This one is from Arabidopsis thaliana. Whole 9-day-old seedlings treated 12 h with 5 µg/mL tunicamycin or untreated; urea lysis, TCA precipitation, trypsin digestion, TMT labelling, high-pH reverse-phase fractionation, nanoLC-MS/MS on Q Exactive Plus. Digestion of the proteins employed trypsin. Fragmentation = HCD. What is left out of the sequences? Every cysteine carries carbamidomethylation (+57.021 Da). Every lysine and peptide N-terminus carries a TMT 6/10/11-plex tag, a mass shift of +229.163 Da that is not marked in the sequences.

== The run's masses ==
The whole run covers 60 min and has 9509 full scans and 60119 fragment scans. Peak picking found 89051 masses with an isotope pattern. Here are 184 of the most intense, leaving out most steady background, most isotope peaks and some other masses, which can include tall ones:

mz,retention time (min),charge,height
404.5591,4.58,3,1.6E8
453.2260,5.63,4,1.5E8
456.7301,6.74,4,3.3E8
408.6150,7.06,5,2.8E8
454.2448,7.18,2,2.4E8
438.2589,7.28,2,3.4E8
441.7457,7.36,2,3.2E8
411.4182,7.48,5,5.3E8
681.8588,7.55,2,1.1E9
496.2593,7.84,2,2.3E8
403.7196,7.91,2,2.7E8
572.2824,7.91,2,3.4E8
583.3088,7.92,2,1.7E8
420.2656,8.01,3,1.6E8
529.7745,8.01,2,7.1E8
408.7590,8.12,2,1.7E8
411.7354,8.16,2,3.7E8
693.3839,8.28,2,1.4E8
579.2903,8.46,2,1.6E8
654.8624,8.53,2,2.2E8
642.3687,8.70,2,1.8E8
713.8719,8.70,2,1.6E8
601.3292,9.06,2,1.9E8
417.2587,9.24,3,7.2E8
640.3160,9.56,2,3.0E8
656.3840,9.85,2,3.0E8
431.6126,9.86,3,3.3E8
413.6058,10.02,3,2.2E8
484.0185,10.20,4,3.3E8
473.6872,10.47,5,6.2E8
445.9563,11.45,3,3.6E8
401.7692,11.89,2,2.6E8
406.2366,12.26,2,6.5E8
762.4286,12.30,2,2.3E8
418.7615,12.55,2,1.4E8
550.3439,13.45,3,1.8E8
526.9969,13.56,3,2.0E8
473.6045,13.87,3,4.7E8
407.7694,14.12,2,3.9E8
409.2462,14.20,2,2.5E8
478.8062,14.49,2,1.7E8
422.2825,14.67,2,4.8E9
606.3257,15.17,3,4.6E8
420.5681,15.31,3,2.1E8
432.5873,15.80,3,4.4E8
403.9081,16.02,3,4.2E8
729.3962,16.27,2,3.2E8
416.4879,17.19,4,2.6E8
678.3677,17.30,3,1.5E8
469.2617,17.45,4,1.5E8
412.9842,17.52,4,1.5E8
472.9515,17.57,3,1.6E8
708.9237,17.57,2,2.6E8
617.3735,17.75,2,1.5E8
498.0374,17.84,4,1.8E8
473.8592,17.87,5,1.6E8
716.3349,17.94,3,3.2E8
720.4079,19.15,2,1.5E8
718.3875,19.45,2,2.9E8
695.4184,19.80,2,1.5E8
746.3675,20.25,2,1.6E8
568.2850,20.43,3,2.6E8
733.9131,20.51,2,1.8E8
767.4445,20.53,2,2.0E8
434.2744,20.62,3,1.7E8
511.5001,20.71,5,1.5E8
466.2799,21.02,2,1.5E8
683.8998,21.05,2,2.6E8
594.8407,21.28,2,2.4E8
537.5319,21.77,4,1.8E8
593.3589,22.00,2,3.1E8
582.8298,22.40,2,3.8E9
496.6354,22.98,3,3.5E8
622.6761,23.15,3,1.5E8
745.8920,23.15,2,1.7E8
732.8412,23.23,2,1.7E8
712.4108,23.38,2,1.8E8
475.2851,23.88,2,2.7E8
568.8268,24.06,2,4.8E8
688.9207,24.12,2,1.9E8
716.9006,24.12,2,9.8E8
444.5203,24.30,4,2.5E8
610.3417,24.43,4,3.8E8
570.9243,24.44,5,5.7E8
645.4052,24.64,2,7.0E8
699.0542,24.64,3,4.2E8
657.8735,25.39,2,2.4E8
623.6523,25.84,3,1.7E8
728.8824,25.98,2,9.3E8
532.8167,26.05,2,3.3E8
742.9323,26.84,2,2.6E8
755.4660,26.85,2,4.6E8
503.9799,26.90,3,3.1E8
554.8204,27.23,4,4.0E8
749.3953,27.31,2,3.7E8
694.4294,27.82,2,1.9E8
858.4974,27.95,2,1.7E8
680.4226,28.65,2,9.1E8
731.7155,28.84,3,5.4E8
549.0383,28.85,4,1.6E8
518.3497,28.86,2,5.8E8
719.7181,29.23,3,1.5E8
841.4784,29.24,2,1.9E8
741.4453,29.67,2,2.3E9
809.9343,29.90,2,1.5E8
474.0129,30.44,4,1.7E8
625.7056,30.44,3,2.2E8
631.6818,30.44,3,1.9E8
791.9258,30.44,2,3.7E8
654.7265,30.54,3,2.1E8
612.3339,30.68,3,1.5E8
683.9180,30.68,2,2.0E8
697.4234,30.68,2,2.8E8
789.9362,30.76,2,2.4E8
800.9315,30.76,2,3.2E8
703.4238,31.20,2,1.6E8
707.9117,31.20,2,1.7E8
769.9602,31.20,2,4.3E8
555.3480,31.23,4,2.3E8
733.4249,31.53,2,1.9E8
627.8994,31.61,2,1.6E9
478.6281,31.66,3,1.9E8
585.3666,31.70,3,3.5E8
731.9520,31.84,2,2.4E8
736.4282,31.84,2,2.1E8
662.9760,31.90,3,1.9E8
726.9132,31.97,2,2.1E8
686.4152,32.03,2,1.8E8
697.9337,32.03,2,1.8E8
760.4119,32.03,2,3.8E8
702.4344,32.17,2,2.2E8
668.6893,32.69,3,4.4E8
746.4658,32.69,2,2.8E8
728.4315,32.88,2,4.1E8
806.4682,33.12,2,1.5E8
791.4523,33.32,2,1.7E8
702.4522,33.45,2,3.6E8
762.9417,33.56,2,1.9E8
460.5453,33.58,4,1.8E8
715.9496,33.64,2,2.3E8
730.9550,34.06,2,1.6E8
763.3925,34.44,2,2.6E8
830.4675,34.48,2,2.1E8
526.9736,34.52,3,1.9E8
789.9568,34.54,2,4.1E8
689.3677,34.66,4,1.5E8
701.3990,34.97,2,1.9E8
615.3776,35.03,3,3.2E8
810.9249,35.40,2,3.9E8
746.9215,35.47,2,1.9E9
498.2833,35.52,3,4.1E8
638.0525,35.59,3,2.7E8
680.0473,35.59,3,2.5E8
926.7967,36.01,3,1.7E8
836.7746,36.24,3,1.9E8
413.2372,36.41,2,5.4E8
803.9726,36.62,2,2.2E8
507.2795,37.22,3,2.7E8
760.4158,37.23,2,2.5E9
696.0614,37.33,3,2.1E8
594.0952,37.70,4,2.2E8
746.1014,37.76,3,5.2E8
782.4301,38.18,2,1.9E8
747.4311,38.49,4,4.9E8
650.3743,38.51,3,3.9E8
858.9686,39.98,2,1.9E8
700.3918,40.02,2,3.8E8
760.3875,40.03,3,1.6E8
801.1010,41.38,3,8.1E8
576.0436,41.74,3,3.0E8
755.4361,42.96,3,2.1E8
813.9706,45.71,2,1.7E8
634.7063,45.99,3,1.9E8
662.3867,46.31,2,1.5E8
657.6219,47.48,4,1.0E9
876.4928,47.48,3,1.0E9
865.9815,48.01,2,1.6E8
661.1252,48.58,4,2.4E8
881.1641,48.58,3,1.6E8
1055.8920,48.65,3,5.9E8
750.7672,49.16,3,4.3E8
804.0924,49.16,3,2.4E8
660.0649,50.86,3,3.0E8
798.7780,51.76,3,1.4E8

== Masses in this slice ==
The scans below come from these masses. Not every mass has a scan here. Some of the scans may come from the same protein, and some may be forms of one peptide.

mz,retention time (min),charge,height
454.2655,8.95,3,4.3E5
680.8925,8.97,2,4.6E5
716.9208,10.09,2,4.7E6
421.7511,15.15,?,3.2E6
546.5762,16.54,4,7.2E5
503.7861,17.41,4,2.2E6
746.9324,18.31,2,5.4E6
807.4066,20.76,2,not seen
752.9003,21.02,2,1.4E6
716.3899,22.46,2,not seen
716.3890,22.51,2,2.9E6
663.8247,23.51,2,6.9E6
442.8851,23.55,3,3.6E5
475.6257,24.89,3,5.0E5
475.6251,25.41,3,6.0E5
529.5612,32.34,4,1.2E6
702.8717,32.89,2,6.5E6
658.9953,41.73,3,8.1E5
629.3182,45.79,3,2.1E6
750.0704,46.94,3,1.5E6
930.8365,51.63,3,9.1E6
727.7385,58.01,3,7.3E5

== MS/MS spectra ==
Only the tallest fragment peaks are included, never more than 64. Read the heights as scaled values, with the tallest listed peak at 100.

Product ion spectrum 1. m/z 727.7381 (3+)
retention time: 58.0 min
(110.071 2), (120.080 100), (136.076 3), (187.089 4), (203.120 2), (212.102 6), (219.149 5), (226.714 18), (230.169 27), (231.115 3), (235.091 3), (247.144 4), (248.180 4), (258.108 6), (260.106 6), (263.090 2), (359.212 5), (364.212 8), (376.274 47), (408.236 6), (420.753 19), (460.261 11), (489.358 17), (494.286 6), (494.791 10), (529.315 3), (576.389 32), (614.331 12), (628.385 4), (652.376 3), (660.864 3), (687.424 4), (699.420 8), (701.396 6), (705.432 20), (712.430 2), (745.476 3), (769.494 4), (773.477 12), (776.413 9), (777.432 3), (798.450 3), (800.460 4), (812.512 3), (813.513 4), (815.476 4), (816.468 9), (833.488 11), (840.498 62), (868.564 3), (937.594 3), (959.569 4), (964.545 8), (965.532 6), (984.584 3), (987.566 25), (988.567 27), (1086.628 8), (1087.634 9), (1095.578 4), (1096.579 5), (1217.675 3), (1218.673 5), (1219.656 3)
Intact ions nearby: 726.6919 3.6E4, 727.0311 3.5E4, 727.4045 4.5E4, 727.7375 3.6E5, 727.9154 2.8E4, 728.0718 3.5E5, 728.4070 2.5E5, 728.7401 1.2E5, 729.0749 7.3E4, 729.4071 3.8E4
Sequence: ETPGLLFVMMQESLK
ID confidence: very strong, 99%
Fragment assignments: y1 376.274; y2 489.358; y3 576.389; y4 705.432; y5 833.488; y7 1095.578; b1 359.212; b2 460.261; b4 614.331; b6 840.498; b7 987.566; b8 1086.628; b9 1217.675; y4-H2O 687.424; y5-H2O 815.476; y5-NH3 816.468; a3 529.315; a6 812.512; a7 959.569; VM-CO internal 203.120; FV-CO internal 219.149; VM internal 231.115; MM-CO internal 235.091; FV internal 247.144; QE internal 258.108; MQ internal 260.106; MM internal 263.090; imm F 120.080; whole tag 230.169; b7 iso1 988.567; b8 iso1 1087.634; y7 iso1 1096.579

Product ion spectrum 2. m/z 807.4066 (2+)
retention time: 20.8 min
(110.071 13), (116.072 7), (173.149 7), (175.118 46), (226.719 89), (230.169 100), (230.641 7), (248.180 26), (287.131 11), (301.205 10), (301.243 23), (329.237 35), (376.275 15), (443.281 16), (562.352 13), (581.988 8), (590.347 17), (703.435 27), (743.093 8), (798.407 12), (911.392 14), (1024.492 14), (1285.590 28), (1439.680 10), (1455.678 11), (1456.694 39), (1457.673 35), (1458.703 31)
Sequence: VNFITSCSTAER
ID confidence: strong, 90%
Fragment assignments: y1 175.118; y8 911.392; y9 1024.492; y11 1285.590; b1 329.237; b2 443.281; b3 590.347; b4 703.435; b11 1439.680; y2-NH3 287.131; a1 301.243; a3 562.352; parent-H2O^2 798.407; whole tag 230.169

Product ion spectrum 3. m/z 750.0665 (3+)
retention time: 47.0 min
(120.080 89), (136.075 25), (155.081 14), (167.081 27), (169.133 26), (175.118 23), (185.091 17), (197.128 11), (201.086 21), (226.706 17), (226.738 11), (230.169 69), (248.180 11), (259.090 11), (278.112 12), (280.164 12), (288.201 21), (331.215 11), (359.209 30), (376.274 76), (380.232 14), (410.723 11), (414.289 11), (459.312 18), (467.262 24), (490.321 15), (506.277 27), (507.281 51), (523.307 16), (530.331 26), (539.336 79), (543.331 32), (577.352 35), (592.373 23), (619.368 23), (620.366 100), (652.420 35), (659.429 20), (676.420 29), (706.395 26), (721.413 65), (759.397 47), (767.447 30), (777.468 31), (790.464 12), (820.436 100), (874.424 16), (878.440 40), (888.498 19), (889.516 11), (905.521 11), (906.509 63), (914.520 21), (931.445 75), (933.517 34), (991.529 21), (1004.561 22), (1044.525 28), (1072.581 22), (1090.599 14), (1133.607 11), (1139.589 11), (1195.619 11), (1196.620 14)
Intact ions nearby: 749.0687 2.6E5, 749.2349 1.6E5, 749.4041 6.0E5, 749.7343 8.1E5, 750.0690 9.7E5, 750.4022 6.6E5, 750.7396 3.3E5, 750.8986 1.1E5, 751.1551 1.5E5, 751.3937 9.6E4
Sequence: FLSVTEPSLLGDGGDLEIR as its M+1 isotope
ID confidence: strong, 90%
Fragment assignments: y1 175.118; y2 288.201; y4 530.331; y7 759.397; y8 874.424; y9 931.445; y10 1044.525; b2 490.321; b3 577.352; b4 676.420; b5 777.468; b6 906.509; b8 1090.599; b6-H2O 888.498; b8-H2O 1072.581; imm F 120.080; whole tag 230.169; b6-H2O iso1 889.516

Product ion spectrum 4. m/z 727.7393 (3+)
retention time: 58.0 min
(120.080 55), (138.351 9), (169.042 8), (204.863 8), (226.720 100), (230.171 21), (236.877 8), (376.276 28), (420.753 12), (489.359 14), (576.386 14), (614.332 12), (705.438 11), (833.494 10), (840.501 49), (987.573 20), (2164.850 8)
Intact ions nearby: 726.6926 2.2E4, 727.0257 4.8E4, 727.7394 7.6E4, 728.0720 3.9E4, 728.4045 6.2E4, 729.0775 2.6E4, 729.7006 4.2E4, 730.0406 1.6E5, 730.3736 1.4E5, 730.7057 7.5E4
The same precursor as scan 1 and at about the same time. Recurring here: that scan's b4, b6, b7, y1, y2, y3, y4 and y5.
Sequence: ETPGLLFVMMQESLK
ID confidence: very strong, 99%
Fragment assignments: y1 376.276; y2 489.359; y3 576.386; y4 705.438; y5 833.494; b4 614.332; b6 840.501; b7 987.573; imm F 120.080; whole tag 230.171

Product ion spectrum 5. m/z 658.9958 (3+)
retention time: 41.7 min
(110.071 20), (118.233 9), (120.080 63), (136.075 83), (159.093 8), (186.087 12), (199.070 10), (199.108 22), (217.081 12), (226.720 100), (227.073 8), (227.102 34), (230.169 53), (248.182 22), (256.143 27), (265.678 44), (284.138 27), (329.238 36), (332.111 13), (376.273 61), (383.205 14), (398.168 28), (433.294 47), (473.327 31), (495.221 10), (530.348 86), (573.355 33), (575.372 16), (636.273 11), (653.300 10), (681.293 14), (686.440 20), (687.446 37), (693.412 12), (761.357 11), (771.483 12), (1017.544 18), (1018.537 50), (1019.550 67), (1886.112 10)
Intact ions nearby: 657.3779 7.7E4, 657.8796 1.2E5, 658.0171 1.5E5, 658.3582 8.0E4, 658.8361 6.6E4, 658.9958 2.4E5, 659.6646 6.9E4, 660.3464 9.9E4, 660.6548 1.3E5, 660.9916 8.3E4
Sequence: no reliable match

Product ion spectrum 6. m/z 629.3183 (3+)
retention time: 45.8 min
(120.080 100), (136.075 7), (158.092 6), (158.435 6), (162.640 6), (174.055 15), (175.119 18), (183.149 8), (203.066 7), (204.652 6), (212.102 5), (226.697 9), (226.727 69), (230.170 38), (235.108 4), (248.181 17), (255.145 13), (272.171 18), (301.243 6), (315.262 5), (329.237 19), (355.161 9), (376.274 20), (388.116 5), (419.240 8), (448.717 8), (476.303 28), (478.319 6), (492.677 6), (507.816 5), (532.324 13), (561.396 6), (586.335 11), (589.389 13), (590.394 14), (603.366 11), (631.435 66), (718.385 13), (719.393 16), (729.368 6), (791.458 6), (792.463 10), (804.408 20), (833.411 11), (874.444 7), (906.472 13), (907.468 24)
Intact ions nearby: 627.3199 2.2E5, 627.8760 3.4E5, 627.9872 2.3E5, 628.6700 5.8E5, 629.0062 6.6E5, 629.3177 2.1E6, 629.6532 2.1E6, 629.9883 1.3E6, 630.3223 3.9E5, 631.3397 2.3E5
Sequence: VFISDDFDGELFPR
ID confidence: very strong, 99%
Fragment assignments: y1 175.119; y2 272.171; y3 419.240; y4 532.324; y6 718.385; y7 833.411; b1 329.237; b2 476.303; b3 589.389; b6 906.472; y1-NH3 158.092; y2-NH3 255.145; a1 301.243; a3 561.396; imm F 120.080; whole tag 230.170

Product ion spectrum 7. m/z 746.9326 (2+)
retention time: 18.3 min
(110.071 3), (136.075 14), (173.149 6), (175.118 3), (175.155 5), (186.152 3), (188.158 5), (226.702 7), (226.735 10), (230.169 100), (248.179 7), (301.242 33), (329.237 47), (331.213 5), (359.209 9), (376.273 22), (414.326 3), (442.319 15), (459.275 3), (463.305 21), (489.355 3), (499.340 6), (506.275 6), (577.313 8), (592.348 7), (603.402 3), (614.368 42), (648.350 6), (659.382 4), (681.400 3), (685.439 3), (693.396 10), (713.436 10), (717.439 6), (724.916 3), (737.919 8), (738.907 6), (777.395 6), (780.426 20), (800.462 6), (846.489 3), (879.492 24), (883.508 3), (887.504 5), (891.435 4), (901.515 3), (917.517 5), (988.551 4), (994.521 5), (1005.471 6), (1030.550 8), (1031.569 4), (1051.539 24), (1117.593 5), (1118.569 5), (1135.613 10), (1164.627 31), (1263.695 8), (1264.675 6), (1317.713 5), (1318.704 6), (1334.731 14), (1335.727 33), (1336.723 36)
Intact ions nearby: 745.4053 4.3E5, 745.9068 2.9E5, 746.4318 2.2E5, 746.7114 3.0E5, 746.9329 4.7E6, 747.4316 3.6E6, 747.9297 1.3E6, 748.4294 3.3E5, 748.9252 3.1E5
Sequence: VIGDVSTESK
ID confidence: very strong, 99%
Fragment assignments: y1 376.273; y2 463.305; y3 592.348; y4 693.396; y5 780.426; y6 879.492; y7 994.521; y8 1051.539; y9 1164.627; b1 329.237; b2 442.319; b3 499.340; b4 614.368; b5 713.436; b6 800.462; b7 901.515; b8 1030.550; b9 1117.593; b7-H2O 883.508; a1 301.242; a2 414.326; a5 685.439; parent-H2O^2 737.919; whole tag 230.169; b8 iso1 1031.569
Probable co-eluting peptide: EFAAENNLK/2 at m/z 747.42, with y2 489.355; b2 506.275; b3 577.313; y3 603.402; b4 648.350; y4 717.439; b5 777.395; y5 846.489; b6 891.435; y6 917.517; y7 988.551; b7 1005.471; b8 1118.569; y8 1135.613

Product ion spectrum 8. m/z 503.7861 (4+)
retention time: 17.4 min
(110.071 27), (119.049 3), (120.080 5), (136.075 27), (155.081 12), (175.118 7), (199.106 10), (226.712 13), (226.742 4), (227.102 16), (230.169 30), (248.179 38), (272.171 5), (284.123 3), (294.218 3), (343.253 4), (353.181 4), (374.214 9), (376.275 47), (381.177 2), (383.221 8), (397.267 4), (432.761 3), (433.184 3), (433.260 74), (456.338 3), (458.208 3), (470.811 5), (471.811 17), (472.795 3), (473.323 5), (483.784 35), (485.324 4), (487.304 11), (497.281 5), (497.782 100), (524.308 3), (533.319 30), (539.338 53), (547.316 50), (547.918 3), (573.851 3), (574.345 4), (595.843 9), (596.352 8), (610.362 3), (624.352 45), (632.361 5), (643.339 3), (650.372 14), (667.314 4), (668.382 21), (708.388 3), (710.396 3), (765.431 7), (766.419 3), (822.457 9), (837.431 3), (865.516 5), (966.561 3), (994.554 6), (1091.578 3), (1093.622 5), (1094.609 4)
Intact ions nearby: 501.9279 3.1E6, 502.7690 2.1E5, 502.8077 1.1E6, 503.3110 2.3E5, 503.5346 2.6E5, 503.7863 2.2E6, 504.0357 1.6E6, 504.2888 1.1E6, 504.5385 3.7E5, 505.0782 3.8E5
Sequence: KYDEVPGPEYK
ID confidence: very strong, 99%
Fragment assignments: y1 376.275; y2 539.338; y3 668.382; y4 765.431; y4^2 383.221; y5 822.457; b1^2 294.218; b3 865.516; b3^2 433.260; b4 994.554; b4^2 497.782; b5 1093.622; b5^2 547.316; b6^2 595.843; b7^2 624.352; y3-H2O 650.372; y4-H2O^2 374.214; a4 966.561; PG internal 155.081; PE-CO internal 199.106; PE internal 227.102; GPE internal 284.123; PGPE internal 381.177; imm Y 136.075; whole tag 230.169; b6^2 iso1 596.352; b5 iso1 1094.609

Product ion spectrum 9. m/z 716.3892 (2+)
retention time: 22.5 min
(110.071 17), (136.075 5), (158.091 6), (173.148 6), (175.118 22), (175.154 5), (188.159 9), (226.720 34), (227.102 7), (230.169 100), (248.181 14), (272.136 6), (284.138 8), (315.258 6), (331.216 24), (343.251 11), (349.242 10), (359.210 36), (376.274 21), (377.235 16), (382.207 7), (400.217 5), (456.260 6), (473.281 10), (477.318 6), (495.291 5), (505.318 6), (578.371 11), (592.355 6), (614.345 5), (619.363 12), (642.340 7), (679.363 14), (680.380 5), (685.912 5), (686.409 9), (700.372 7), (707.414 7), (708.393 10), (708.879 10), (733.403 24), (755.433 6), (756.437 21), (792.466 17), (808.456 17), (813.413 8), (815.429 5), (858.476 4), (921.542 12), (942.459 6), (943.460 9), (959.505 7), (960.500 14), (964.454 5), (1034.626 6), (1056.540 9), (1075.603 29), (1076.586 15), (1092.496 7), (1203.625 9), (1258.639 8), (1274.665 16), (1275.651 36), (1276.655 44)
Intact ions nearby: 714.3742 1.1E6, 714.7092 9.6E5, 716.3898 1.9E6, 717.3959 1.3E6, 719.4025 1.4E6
Sequence: FIENPELANR
ID confidence: very strong, 99%
Fragment assignments: y1 175.118; y4 473.281; y7 813.413; y8 942.459; b1 377.235; b3 619.363; b4 733.403; b6 959.505; y1-NH3 158.091; y2-NH3 272.136; a1 349.242; whole tag 230.169

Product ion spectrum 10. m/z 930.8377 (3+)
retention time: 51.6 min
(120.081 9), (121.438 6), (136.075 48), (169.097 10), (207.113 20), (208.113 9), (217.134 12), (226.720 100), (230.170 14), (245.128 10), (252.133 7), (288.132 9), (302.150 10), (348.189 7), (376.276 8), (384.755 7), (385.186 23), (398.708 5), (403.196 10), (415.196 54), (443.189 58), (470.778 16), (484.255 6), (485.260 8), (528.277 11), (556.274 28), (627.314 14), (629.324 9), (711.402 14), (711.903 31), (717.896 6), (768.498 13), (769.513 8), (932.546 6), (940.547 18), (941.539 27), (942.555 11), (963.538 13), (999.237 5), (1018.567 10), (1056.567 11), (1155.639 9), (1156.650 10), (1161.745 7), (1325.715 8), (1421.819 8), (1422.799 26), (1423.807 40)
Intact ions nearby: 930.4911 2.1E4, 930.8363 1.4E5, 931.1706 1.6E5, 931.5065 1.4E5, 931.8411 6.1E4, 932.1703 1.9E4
Sequence: no reliable match

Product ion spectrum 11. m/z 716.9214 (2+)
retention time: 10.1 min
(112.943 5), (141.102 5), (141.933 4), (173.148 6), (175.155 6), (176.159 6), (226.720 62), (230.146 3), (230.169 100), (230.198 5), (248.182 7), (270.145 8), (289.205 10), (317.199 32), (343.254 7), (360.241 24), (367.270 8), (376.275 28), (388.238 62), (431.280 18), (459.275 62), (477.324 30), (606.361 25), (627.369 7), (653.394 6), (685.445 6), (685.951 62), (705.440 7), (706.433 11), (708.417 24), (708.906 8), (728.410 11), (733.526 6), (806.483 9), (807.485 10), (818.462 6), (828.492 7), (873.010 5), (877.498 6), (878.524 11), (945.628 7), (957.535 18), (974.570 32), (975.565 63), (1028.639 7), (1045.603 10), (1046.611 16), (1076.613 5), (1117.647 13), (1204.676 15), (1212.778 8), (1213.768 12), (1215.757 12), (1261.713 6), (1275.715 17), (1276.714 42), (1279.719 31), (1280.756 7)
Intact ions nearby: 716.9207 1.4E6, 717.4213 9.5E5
Sequence: SAAPATVETK
ID confidence: very strong, 99%
Fragment assignments: y1 376.275; y2 477.324; y3 606.361; y4 705.440; y5 806.483; y6 877.498; y7 974.570; y8 1045.603; b1 317.199; b2 388.238; b3 459.275; b5 627.369; b6 728.410; y7-NH3 957.535; a1 289.205; a2 360.241; a3 431.280; parent-NH3^2 708.417; PAT internal 270.145; whole tag 230.169

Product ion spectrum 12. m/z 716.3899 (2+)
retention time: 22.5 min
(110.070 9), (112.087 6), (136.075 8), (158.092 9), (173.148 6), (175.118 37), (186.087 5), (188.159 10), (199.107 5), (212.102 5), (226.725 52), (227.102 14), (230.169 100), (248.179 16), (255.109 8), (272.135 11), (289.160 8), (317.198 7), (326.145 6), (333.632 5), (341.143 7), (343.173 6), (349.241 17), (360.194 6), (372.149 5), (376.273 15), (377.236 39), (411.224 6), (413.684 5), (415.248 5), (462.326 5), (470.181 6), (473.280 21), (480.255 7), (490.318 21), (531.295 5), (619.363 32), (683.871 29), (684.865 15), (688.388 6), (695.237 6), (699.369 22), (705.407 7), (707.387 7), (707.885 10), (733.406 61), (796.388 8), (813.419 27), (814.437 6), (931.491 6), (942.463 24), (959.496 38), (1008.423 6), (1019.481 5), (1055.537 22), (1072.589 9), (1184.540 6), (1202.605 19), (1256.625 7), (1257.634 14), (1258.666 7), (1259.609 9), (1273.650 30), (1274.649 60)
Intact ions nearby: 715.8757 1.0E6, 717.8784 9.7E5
Same precursor as scan 9 and at about the same time. Recurring here: that scan's b1, b3, b4, b6, y1, y4, y7 and y8.
Sequence: FIENPELANR
ID confidence: very strong, 99%
Fragment assignments: y1 175.118; y2 289.160; y3 360.194; y4 473.280; y6 699.369; y7 813.419; y8 942.463; y9 1055.537; b1 377.236; b2 490.318; b3 619.363; b4 733.406; b6 959.496; b7 1072.589; y1-NH3 158.092; y2-NH3 272.135; y3-NH3 343.173; y7-NH3 796.388; a1 349.241; a2 462.326; a4 705.407; a6 931.491; parent-H2O^2 707.387; parent-NH3^2 707.885; AN internal 186.087; PE-CO internal 199.107; NP internal 212.102; PE internal 227.102; ENP internal 341.143; PELA internal 411.224; ENPE internal 470.181; imm R-NH3 112.087; whole tag 230.169

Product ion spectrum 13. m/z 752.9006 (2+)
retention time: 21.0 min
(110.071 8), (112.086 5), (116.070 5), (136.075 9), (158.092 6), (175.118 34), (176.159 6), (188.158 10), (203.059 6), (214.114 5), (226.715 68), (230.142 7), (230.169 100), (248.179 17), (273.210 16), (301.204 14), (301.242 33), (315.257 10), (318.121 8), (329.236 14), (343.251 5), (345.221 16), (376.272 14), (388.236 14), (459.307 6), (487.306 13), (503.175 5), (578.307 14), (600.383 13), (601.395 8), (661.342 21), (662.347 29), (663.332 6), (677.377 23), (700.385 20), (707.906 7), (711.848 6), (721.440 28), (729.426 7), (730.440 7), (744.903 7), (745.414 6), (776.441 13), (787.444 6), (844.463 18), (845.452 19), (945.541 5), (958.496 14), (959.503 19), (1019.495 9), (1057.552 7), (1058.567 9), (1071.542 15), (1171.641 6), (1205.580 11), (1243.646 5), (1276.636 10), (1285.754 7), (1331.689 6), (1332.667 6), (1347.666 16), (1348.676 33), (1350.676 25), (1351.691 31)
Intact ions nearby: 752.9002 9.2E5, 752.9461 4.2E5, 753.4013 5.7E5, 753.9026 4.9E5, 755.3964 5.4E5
Sequence: ASVIEDNVICR
ID confidence: very strong, 99%
Fragment assignments: y1 175.118; y5 661.342; b1 301.204; b2 388.236; b3 487.306; b4 600.383; b5 729.426; b6 844.463; b7 958.496; b8 1057.552; y1-NH3 158.092; y2-NH3 318.121; a1 273.210; a3 459.307; imm R-NH3 112.086; whole tag 230.169; b4 iso1 601.395; b6 iso1 845.452; b8 iso1 1058.567

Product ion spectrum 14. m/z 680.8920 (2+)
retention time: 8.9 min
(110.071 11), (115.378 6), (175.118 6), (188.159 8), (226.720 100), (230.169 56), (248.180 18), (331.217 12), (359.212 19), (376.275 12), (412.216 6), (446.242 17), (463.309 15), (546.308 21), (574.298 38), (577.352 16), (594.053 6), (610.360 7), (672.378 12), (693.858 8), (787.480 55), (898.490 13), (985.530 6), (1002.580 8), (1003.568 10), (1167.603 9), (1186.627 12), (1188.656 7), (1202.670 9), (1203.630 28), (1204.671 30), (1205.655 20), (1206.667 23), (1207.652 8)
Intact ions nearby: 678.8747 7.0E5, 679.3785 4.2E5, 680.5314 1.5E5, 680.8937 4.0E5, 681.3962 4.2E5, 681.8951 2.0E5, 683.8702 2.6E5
Sequence: ESQPLNSK
ID confidence: very strong, 99%
Fragment assignments: y1 376.275; y2 463.309; y3 577.352; y5 787.480; y7 1002.580; b1 359.212; b2 446.242; b3 574.298; b6 898.490; b7 985.530; a1 331.217; a3 546.308; parent-NH3^2 672.378; PLNS internal 412.216; whole tag 230.169; y7 iso1 1003.568

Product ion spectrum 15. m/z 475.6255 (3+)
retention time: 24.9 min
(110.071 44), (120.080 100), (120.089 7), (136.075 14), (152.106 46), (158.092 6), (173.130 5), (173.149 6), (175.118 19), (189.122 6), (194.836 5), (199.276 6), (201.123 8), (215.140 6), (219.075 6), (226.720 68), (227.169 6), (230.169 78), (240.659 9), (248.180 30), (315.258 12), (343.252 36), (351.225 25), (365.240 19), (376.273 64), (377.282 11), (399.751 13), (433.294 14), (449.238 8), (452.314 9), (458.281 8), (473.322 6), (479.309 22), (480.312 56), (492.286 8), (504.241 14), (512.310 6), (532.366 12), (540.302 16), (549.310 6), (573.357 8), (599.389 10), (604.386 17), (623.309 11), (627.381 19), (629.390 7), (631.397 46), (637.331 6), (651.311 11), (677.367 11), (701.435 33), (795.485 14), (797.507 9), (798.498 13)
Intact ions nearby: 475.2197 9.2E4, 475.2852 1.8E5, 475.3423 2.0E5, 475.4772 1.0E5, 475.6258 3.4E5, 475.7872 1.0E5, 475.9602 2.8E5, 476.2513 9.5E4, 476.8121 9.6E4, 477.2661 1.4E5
Sequence: LHFPPEVK
ID confidence: very strong, 99%
Fragment assignments: y1 376.273; y3 604.386; y4 701.435; y4^2 351.225; y5 798.498; y5^2 399.751; b1 343.252; b2 480.312; b2^2 240.659; b3 627.381; a1 315.258; a2 452.314; a3 599.389; imm H 110.071; imm F 120.080; whole tag 230.169; y1 iso1 377.282

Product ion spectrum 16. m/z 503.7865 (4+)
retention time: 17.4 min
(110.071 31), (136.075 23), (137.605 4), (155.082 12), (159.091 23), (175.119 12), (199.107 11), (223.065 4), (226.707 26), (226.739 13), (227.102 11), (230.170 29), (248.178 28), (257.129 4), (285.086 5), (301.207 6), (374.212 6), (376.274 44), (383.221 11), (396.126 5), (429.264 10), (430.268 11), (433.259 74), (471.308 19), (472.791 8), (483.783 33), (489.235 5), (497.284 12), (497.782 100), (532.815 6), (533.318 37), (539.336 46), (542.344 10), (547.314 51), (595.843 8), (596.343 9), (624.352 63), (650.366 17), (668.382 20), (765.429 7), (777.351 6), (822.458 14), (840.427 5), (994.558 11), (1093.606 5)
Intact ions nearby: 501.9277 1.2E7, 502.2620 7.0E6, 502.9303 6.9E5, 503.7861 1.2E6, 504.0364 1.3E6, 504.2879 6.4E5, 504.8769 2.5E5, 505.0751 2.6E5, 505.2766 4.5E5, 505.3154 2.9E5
The same precursor as scan 8 and at about the same time. The peaks in common include that scan's b6^2, b7^2, y1, y2, y3, y4, y4^2 and y5.
Sequence: KYDEVPGPEYK
ID confidence: very strong, 99%
Fragment assignments: y1 376.274; y2 539.336; y3 668.382; y4 765.429; y4^2 383.221; y5 822.458; b3^2 433.259; b4 994.558; b4^2 497.782; b5^2 547.314; b6^2 595.843; b7^2 624.352; y3-H2O 650.366; y4-H2O^2 374.212; PG internal 155.082; PE-CO internal 199.107; PE internal 227.102; imm Y 136.075; whole tag 230.170; b6^2 iso1 596.343

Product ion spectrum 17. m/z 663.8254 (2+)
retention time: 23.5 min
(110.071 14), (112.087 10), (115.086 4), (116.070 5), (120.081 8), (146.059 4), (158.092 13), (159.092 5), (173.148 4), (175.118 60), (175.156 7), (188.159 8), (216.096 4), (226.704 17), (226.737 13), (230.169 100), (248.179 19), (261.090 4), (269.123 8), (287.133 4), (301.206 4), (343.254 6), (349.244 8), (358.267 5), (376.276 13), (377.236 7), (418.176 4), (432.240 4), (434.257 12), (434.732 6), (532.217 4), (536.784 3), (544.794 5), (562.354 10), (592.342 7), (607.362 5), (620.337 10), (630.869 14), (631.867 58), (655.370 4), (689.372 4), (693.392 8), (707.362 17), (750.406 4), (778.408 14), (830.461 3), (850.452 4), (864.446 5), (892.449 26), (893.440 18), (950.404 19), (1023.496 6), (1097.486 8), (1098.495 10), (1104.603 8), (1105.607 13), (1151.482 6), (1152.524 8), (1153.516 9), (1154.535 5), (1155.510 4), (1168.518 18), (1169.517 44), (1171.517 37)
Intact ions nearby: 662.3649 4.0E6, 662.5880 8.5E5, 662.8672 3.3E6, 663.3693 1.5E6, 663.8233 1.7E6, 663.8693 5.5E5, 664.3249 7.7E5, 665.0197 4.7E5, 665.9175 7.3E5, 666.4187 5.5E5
Sequence: FGWSANMER
ID confidence: very strong, 99%
Fragment assignments: y1 175.118; y8 950.404; b1 377.236; b2 434.257; b3 620.337; b4 707.362; b5 778.408; b6 892.449; b7 1023.496; b8 1152.524; y1-NH3 158.092; y2-NH3 287.133; y3-NH3 418.176; y4-NH3 532.217; a1 349.244; a3 592.342; a5 750.406; a6 864.446; imm R-NH3 112.087; imm F 120.081; imm W 159.092; whole tag 230.169; b6 iso1 893.440; b8 iso1 1153.516; b8 iso2 1154.535

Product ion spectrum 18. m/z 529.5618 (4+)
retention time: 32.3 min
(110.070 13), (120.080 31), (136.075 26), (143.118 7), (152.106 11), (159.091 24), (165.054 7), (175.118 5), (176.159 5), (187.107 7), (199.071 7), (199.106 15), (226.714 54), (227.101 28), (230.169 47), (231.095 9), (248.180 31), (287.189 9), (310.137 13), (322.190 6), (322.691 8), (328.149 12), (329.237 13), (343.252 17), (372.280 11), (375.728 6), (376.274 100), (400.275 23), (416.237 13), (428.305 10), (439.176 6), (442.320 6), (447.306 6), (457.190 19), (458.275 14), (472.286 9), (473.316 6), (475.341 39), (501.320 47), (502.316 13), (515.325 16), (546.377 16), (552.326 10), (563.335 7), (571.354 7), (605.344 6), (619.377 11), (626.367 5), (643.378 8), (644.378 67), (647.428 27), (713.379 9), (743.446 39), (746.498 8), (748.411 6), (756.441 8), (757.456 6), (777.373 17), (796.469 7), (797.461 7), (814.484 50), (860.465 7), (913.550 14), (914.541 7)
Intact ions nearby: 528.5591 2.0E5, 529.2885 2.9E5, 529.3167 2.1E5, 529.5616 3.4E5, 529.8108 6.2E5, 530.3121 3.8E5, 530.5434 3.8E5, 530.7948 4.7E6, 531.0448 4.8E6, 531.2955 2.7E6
Sequence: VVSEVAVPETEVTAVK
ID confidence: very strong, 99%
Fragment assignments: y1 376.274; y2 475.341; y3 546.377; y4 647.428; y5 746.498; b1 329.237; b2 428.305; b4 644.378; b5 743.446; b6 814.484; b7 913.550; b4-H2O 626.367; b6-H2O 796.469; PET-H2O internal 310.137; PET internal 328.149; PETE internal 457.190; whole tag 230.169; b7 iso1 914.541

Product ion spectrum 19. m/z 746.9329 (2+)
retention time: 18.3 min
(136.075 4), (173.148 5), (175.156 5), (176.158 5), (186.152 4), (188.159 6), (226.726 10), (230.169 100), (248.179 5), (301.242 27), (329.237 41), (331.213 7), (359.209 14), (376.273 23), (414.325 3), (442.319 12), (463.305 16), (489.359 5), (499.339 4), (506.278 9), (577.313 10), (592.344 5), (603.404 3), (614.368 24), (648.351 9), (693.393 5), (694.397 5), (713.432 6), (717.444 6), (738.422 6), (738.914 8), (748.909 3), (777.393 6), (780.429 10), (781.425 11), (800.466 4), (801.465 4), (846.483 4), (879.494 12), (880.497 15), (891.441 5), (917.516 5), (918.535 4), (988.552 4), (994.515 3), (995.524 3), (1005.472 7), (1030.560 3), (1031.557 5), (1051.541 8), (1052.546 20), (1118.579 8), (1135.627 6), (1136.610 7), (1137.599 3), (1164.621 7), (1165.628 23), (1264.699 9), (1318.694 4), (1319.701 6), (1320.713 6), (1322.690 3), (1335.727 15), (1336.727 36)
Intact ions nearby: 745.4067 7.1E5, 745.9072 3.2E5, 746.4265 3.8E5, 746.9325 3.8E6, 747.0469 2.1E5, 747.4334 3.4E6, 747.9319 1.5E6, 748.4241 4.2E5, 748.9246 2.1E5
The same precursor as scan 7 and at about the same time. Shared peaks include scan 7's y2, y3, y4, y5, y6, y7, y8 and y9.
Sequence: VIGDVSTESK
ID confidence: very strong, 99%
Fragment assignments: y1 376.273; y2 463.305; y3 592.344; y4 693.393; y5 780.429; y6 879.494; y7 994.515; y8 1051.541; y9 1164.621; b1 329.237; b2 442.319; b3 499.339; b4 614.368; b5 713.432; b6 800.466; b8 1030.560; a1 301.242; a2 414.325; parent-NH3^2 738.422; whole tag 230.169; parent-NH3^2 iso1 738.914; y7 iso1 995.524
Probable co-eluting peptide: EFAAENNLK/2 at m/z 747.42, with y2 489.359; b2 506.278; b3 577.313; y3 603.404; b4 648.351; y4 717.444; b5 777.393; y5 846.483; b6 891.441; y6 917.516; y7 988.552; b7 1005.472; y8 1135.627

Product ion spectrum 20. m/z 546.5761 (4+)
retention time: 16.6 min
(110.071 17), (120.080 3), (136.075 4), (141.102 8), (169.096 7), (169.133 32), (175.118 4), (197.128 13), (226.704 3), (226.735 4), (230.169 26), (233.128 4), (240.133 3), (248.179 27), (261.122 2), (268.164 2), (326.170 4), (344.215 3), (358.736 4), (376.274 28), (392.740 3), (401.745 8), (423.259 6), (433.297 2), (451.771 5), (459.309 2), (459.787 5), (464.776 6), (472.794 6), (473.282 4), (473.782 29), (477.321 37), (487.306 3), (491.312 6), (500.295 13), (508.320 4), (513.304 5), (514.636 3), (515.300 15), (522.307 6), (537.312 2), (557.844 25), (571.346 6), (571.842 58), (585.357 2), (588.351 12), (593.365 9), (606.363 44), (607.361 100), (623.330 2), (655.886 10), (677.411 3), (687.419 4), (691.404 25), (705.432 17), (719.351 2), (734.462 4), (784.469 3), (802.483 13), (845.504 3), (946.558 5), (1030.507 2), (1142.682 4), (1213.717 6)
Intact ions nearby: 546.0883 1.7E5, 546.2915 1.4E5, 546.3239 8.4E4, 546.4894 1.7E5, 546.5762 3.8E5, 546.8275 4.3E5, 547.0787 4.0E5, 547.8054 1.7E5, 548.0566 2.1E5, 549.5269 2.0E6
Sequence: KEETPVAPAPVETK
ID confidence: very strong, 99%
Fragment assignments: y1 376.274; y2 477.321; y3 606.363; y4 705.432; y5 802.483; y5^2 401.745; b2^2 358.736; b3 845.504; b3^2 423.259; b4 946.558; b4^2 473.782; b5^2 522.307; b6 1142.682; b6^2 571.842; b7 1213.717; b7^2 607.361; b8^2 655.886; b9^2 691.404; y2-H2O 459.309; y3-H2O 588.351; y4-H2O 687.419; y4-H2O^2 344.215; y5-H2O 784.469; y5-H2O^2 392.740; b4-H2O^2 464.776; b5-H2O^2 513.304; AP-CO internal 141.102; AP internal 169.096; PV-CO internal 169.133; PV internal 197.128; APA internal 240.133; PVA internal 268.164; PVE internal 326.170; whole tag 230.169

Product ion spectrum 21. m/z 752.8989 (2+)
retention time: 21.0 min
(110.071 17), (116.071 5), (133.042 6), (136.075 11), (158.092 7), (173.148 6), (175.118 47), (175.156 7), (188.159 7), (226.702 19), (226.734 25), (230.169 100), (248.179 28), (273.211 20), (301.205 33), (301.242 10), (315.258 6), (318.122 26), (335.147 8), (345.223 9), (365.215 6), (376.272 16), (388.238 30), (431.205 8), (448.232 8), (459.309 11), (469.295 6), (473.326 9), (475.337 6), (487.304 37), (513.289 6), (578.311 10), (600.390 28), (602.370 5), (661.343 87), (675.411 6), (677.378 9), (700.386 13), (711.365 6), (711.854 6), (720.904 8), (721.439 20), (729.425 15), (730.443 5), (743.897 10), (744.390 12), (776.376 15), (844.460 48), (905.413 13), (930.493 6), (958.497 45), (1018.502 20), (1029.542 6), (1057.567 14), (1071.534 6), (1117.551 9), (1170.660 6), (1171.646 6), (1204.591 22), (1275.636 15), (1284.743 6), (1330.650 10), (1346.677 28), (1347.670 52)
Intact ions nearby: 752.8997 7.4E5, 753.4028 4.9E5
The same precursor as scan 13 and at about the same time. Shared peaks include that scan's b3, b4, b5, b6, b7, b8, y1 and y5.
Sequence: ASVIEDNVICR
ID confidence: very strong, 99%
Fragment assignments: y1 175.118; y2 335.147; y3 448.232; y5 661.343; y6 776.376; y7 905.413; y8 1018.502; y9 1117.551; y10 1204.591; b1 301.205; b2 388.238; b3 487.304; b4 600.390; b5 729.425; b6 844.460; b7 958.497; b8 1057.567; b9 1170.660; y1-NH3 158.092; y2-NH3 318.122; y3-NH3 431.205; b3-H2O 469.295; a1 273.211; a3 459.309; a7 930.493; parent-H2O^2 743.897; parent-NH3^2 744.390; imm C(cam) 133.042; whole tag 230.169; b9 iso1 1171.646

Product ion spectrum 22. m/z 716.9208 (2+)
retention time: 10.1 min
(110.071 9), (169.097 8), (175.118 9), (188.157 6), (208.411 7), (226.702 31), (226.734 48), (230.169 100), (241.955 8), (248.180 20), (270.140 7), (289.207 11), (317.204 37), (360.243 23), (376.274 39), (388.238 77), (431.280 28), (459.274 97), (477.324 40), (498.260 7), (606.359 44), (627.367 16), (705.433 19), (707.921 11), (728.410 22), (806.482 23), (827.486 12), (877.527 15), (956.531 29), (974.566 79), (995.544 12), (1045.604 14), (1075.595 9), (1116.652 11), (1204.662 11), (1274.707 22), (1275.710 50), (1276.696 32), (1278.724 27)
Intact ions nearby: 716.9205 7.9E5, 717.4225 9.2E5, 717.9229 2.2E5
Same precursor as scan 11 and at about the same time. Shared peaks include scan 11's b6, y1, y2, y3, y4, y5, y7 and y8.
Sequence: SAAPATVETK
ID confidence: very strong, 99%
Fragment assignments: y1 376.274; y2 477.324; y3 606.359; y4 705.433; y5 806.482; y6 877.527; y7 974.566; y8 1045.604; y9 1116.652; b1 317.204; b2 388.238; b3 459.274; b5 627.367; b6 728.410; b7 827.486; b8 956.531; a1 289.207; a2 360.243; a3 431.280; parent-H2O^2 707.921; AP internal 169.097; PAT internal 270.140; PATVE internal 498.260; whole tag 230.169

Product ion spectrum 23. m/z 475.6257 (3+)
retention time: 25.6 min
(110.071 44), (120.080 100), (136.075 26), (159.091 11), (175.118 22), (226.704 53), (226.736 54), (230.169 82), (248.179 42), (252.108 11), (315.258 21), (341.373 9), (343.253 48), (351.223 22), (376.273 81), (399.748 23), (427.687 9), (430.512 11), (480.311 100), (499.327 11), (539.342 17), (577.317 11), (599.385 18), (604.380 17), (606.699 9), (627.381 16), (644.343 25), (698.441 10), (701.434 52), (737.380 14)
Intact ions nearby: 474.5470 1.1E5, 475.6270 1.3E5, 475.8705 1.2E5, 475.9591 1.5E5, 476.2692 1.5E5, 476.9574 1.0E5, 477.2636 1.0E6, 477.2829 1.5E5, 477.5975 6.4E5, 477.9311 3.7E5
Same precursor as scan 15. Recurring here: scan 15's b1, b2, b3, y1, y3, y4, y4^2 and y5^2.
Sequence: LHFPPEVK
ID confidence: very strong, 99%
Fragment assignments: y1 376.273; y3 604.380; y4 701.434; y4^2 351.223; y5^2 399.748; b1 343.253; b2 480.311; b3 627.381; a1 315.258; a3 599.385; imm H 110.071; imm F 120.080; whole tag 230.169

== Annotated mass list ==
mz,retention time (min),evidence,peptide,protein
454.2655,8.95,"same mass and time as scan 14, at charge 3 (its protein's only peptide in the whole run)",ESQPLNSK,At5g67130 (rests on one peptide)
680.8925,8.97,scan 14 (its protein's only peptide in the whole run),ESQPLNSK,At5g67130 (rests on one peptide)
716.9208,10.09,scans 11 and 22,SAAPATVETK,PATL2
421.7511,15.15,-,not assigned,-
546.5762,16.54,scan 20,KEETPVAPAPVETK,PATL2
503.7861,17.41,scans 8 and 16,KYDEVPGPEYK,CNX1
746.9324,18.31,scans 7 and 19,VIGDVSTESK,CNX1
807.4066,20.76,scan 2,VNFITSCSTAER,"GDP-Man:Man(1)GlcNAc(2)-PP-Dol alpha-1,3-mannosyltransferase (A0A654EQE2)"
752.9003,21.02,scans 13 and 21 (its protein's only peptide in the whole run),ASVIEDNVICR,NUP88 (rests on one peptide)
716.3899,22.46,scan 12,FIENPELANR,"GDP-Man:Man(1)GlcNAc(2)-PP-Dol alpha-1,3-mannosyltransferase (A0A654EQE2)"
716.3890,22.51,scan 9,FIENPELANR,"GDP-Man:Man(1)GlcNAc(2)-PP-Dol alpha-1,3-mannosyltransferase (A0A654EQE2)"
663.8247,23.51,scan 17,FGWSANMER,HSP90-5 (or a close relative)
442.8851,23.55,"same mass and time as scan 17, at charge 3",FGWSANMER,HSP90-5 (or a close relative)
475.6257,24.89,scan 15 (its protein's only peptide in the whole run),LHFPPEVK,At3g19810 (rests on one peptide)
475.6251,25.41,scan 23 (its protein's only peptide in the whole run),LHFPPEVK,At3g19810 (rests on one peptide)
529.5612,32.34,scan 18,VVSEVAVPETEVTAVK,PATL2
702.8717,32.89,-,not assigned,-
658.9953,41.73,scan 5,not assigned,-
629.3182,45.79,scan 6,VFISDDFDGELFPR,HSP90-5 (or a close relative)
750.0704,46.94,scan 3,FLSVTEPSLLGDGGDLEIR as its M+1 isotope,HSP90-5
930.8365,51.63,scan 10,not assigned,-
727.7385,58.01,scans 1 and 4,ETPGLLFVMMQESLK,CNX1

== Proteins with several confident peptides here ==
- Scans 1, 4, 7, 8, 16 and 19: 3 peptides of Molybdopterin biosynthesis protein CNX1 (CNX1, Q39054). These scans cover residues 126-135, 458-468 and 561-575 of its 670 residues.
- Scans 2, 9 and 12: 2 peptides of GDP-Man:Man(1)GlcNAc(2)-PP-Dol alpha-1,3-mannosyltransferase (AN1_LOCUS6924, A0A654EQE2). These scans cover residues 740-751 and 819-828 of its 1015 residues.
- Scans 3, 6 and 17: 3 peptides of Heat shock protein 90-5, chloroplastic (HSP90-5, Q9SIF2). These scans cover residues 120-138, 408-421 and 645-653 of its 780 residues. 2 of the peptides could also come from a close relative.
- Scans 11, 18, 20 and 22: 3 peptides of Patellin-2 (PATL2, Q56ZI2). These scans cover residues 49-64, 161-170 and 187-200 of its 683 residues.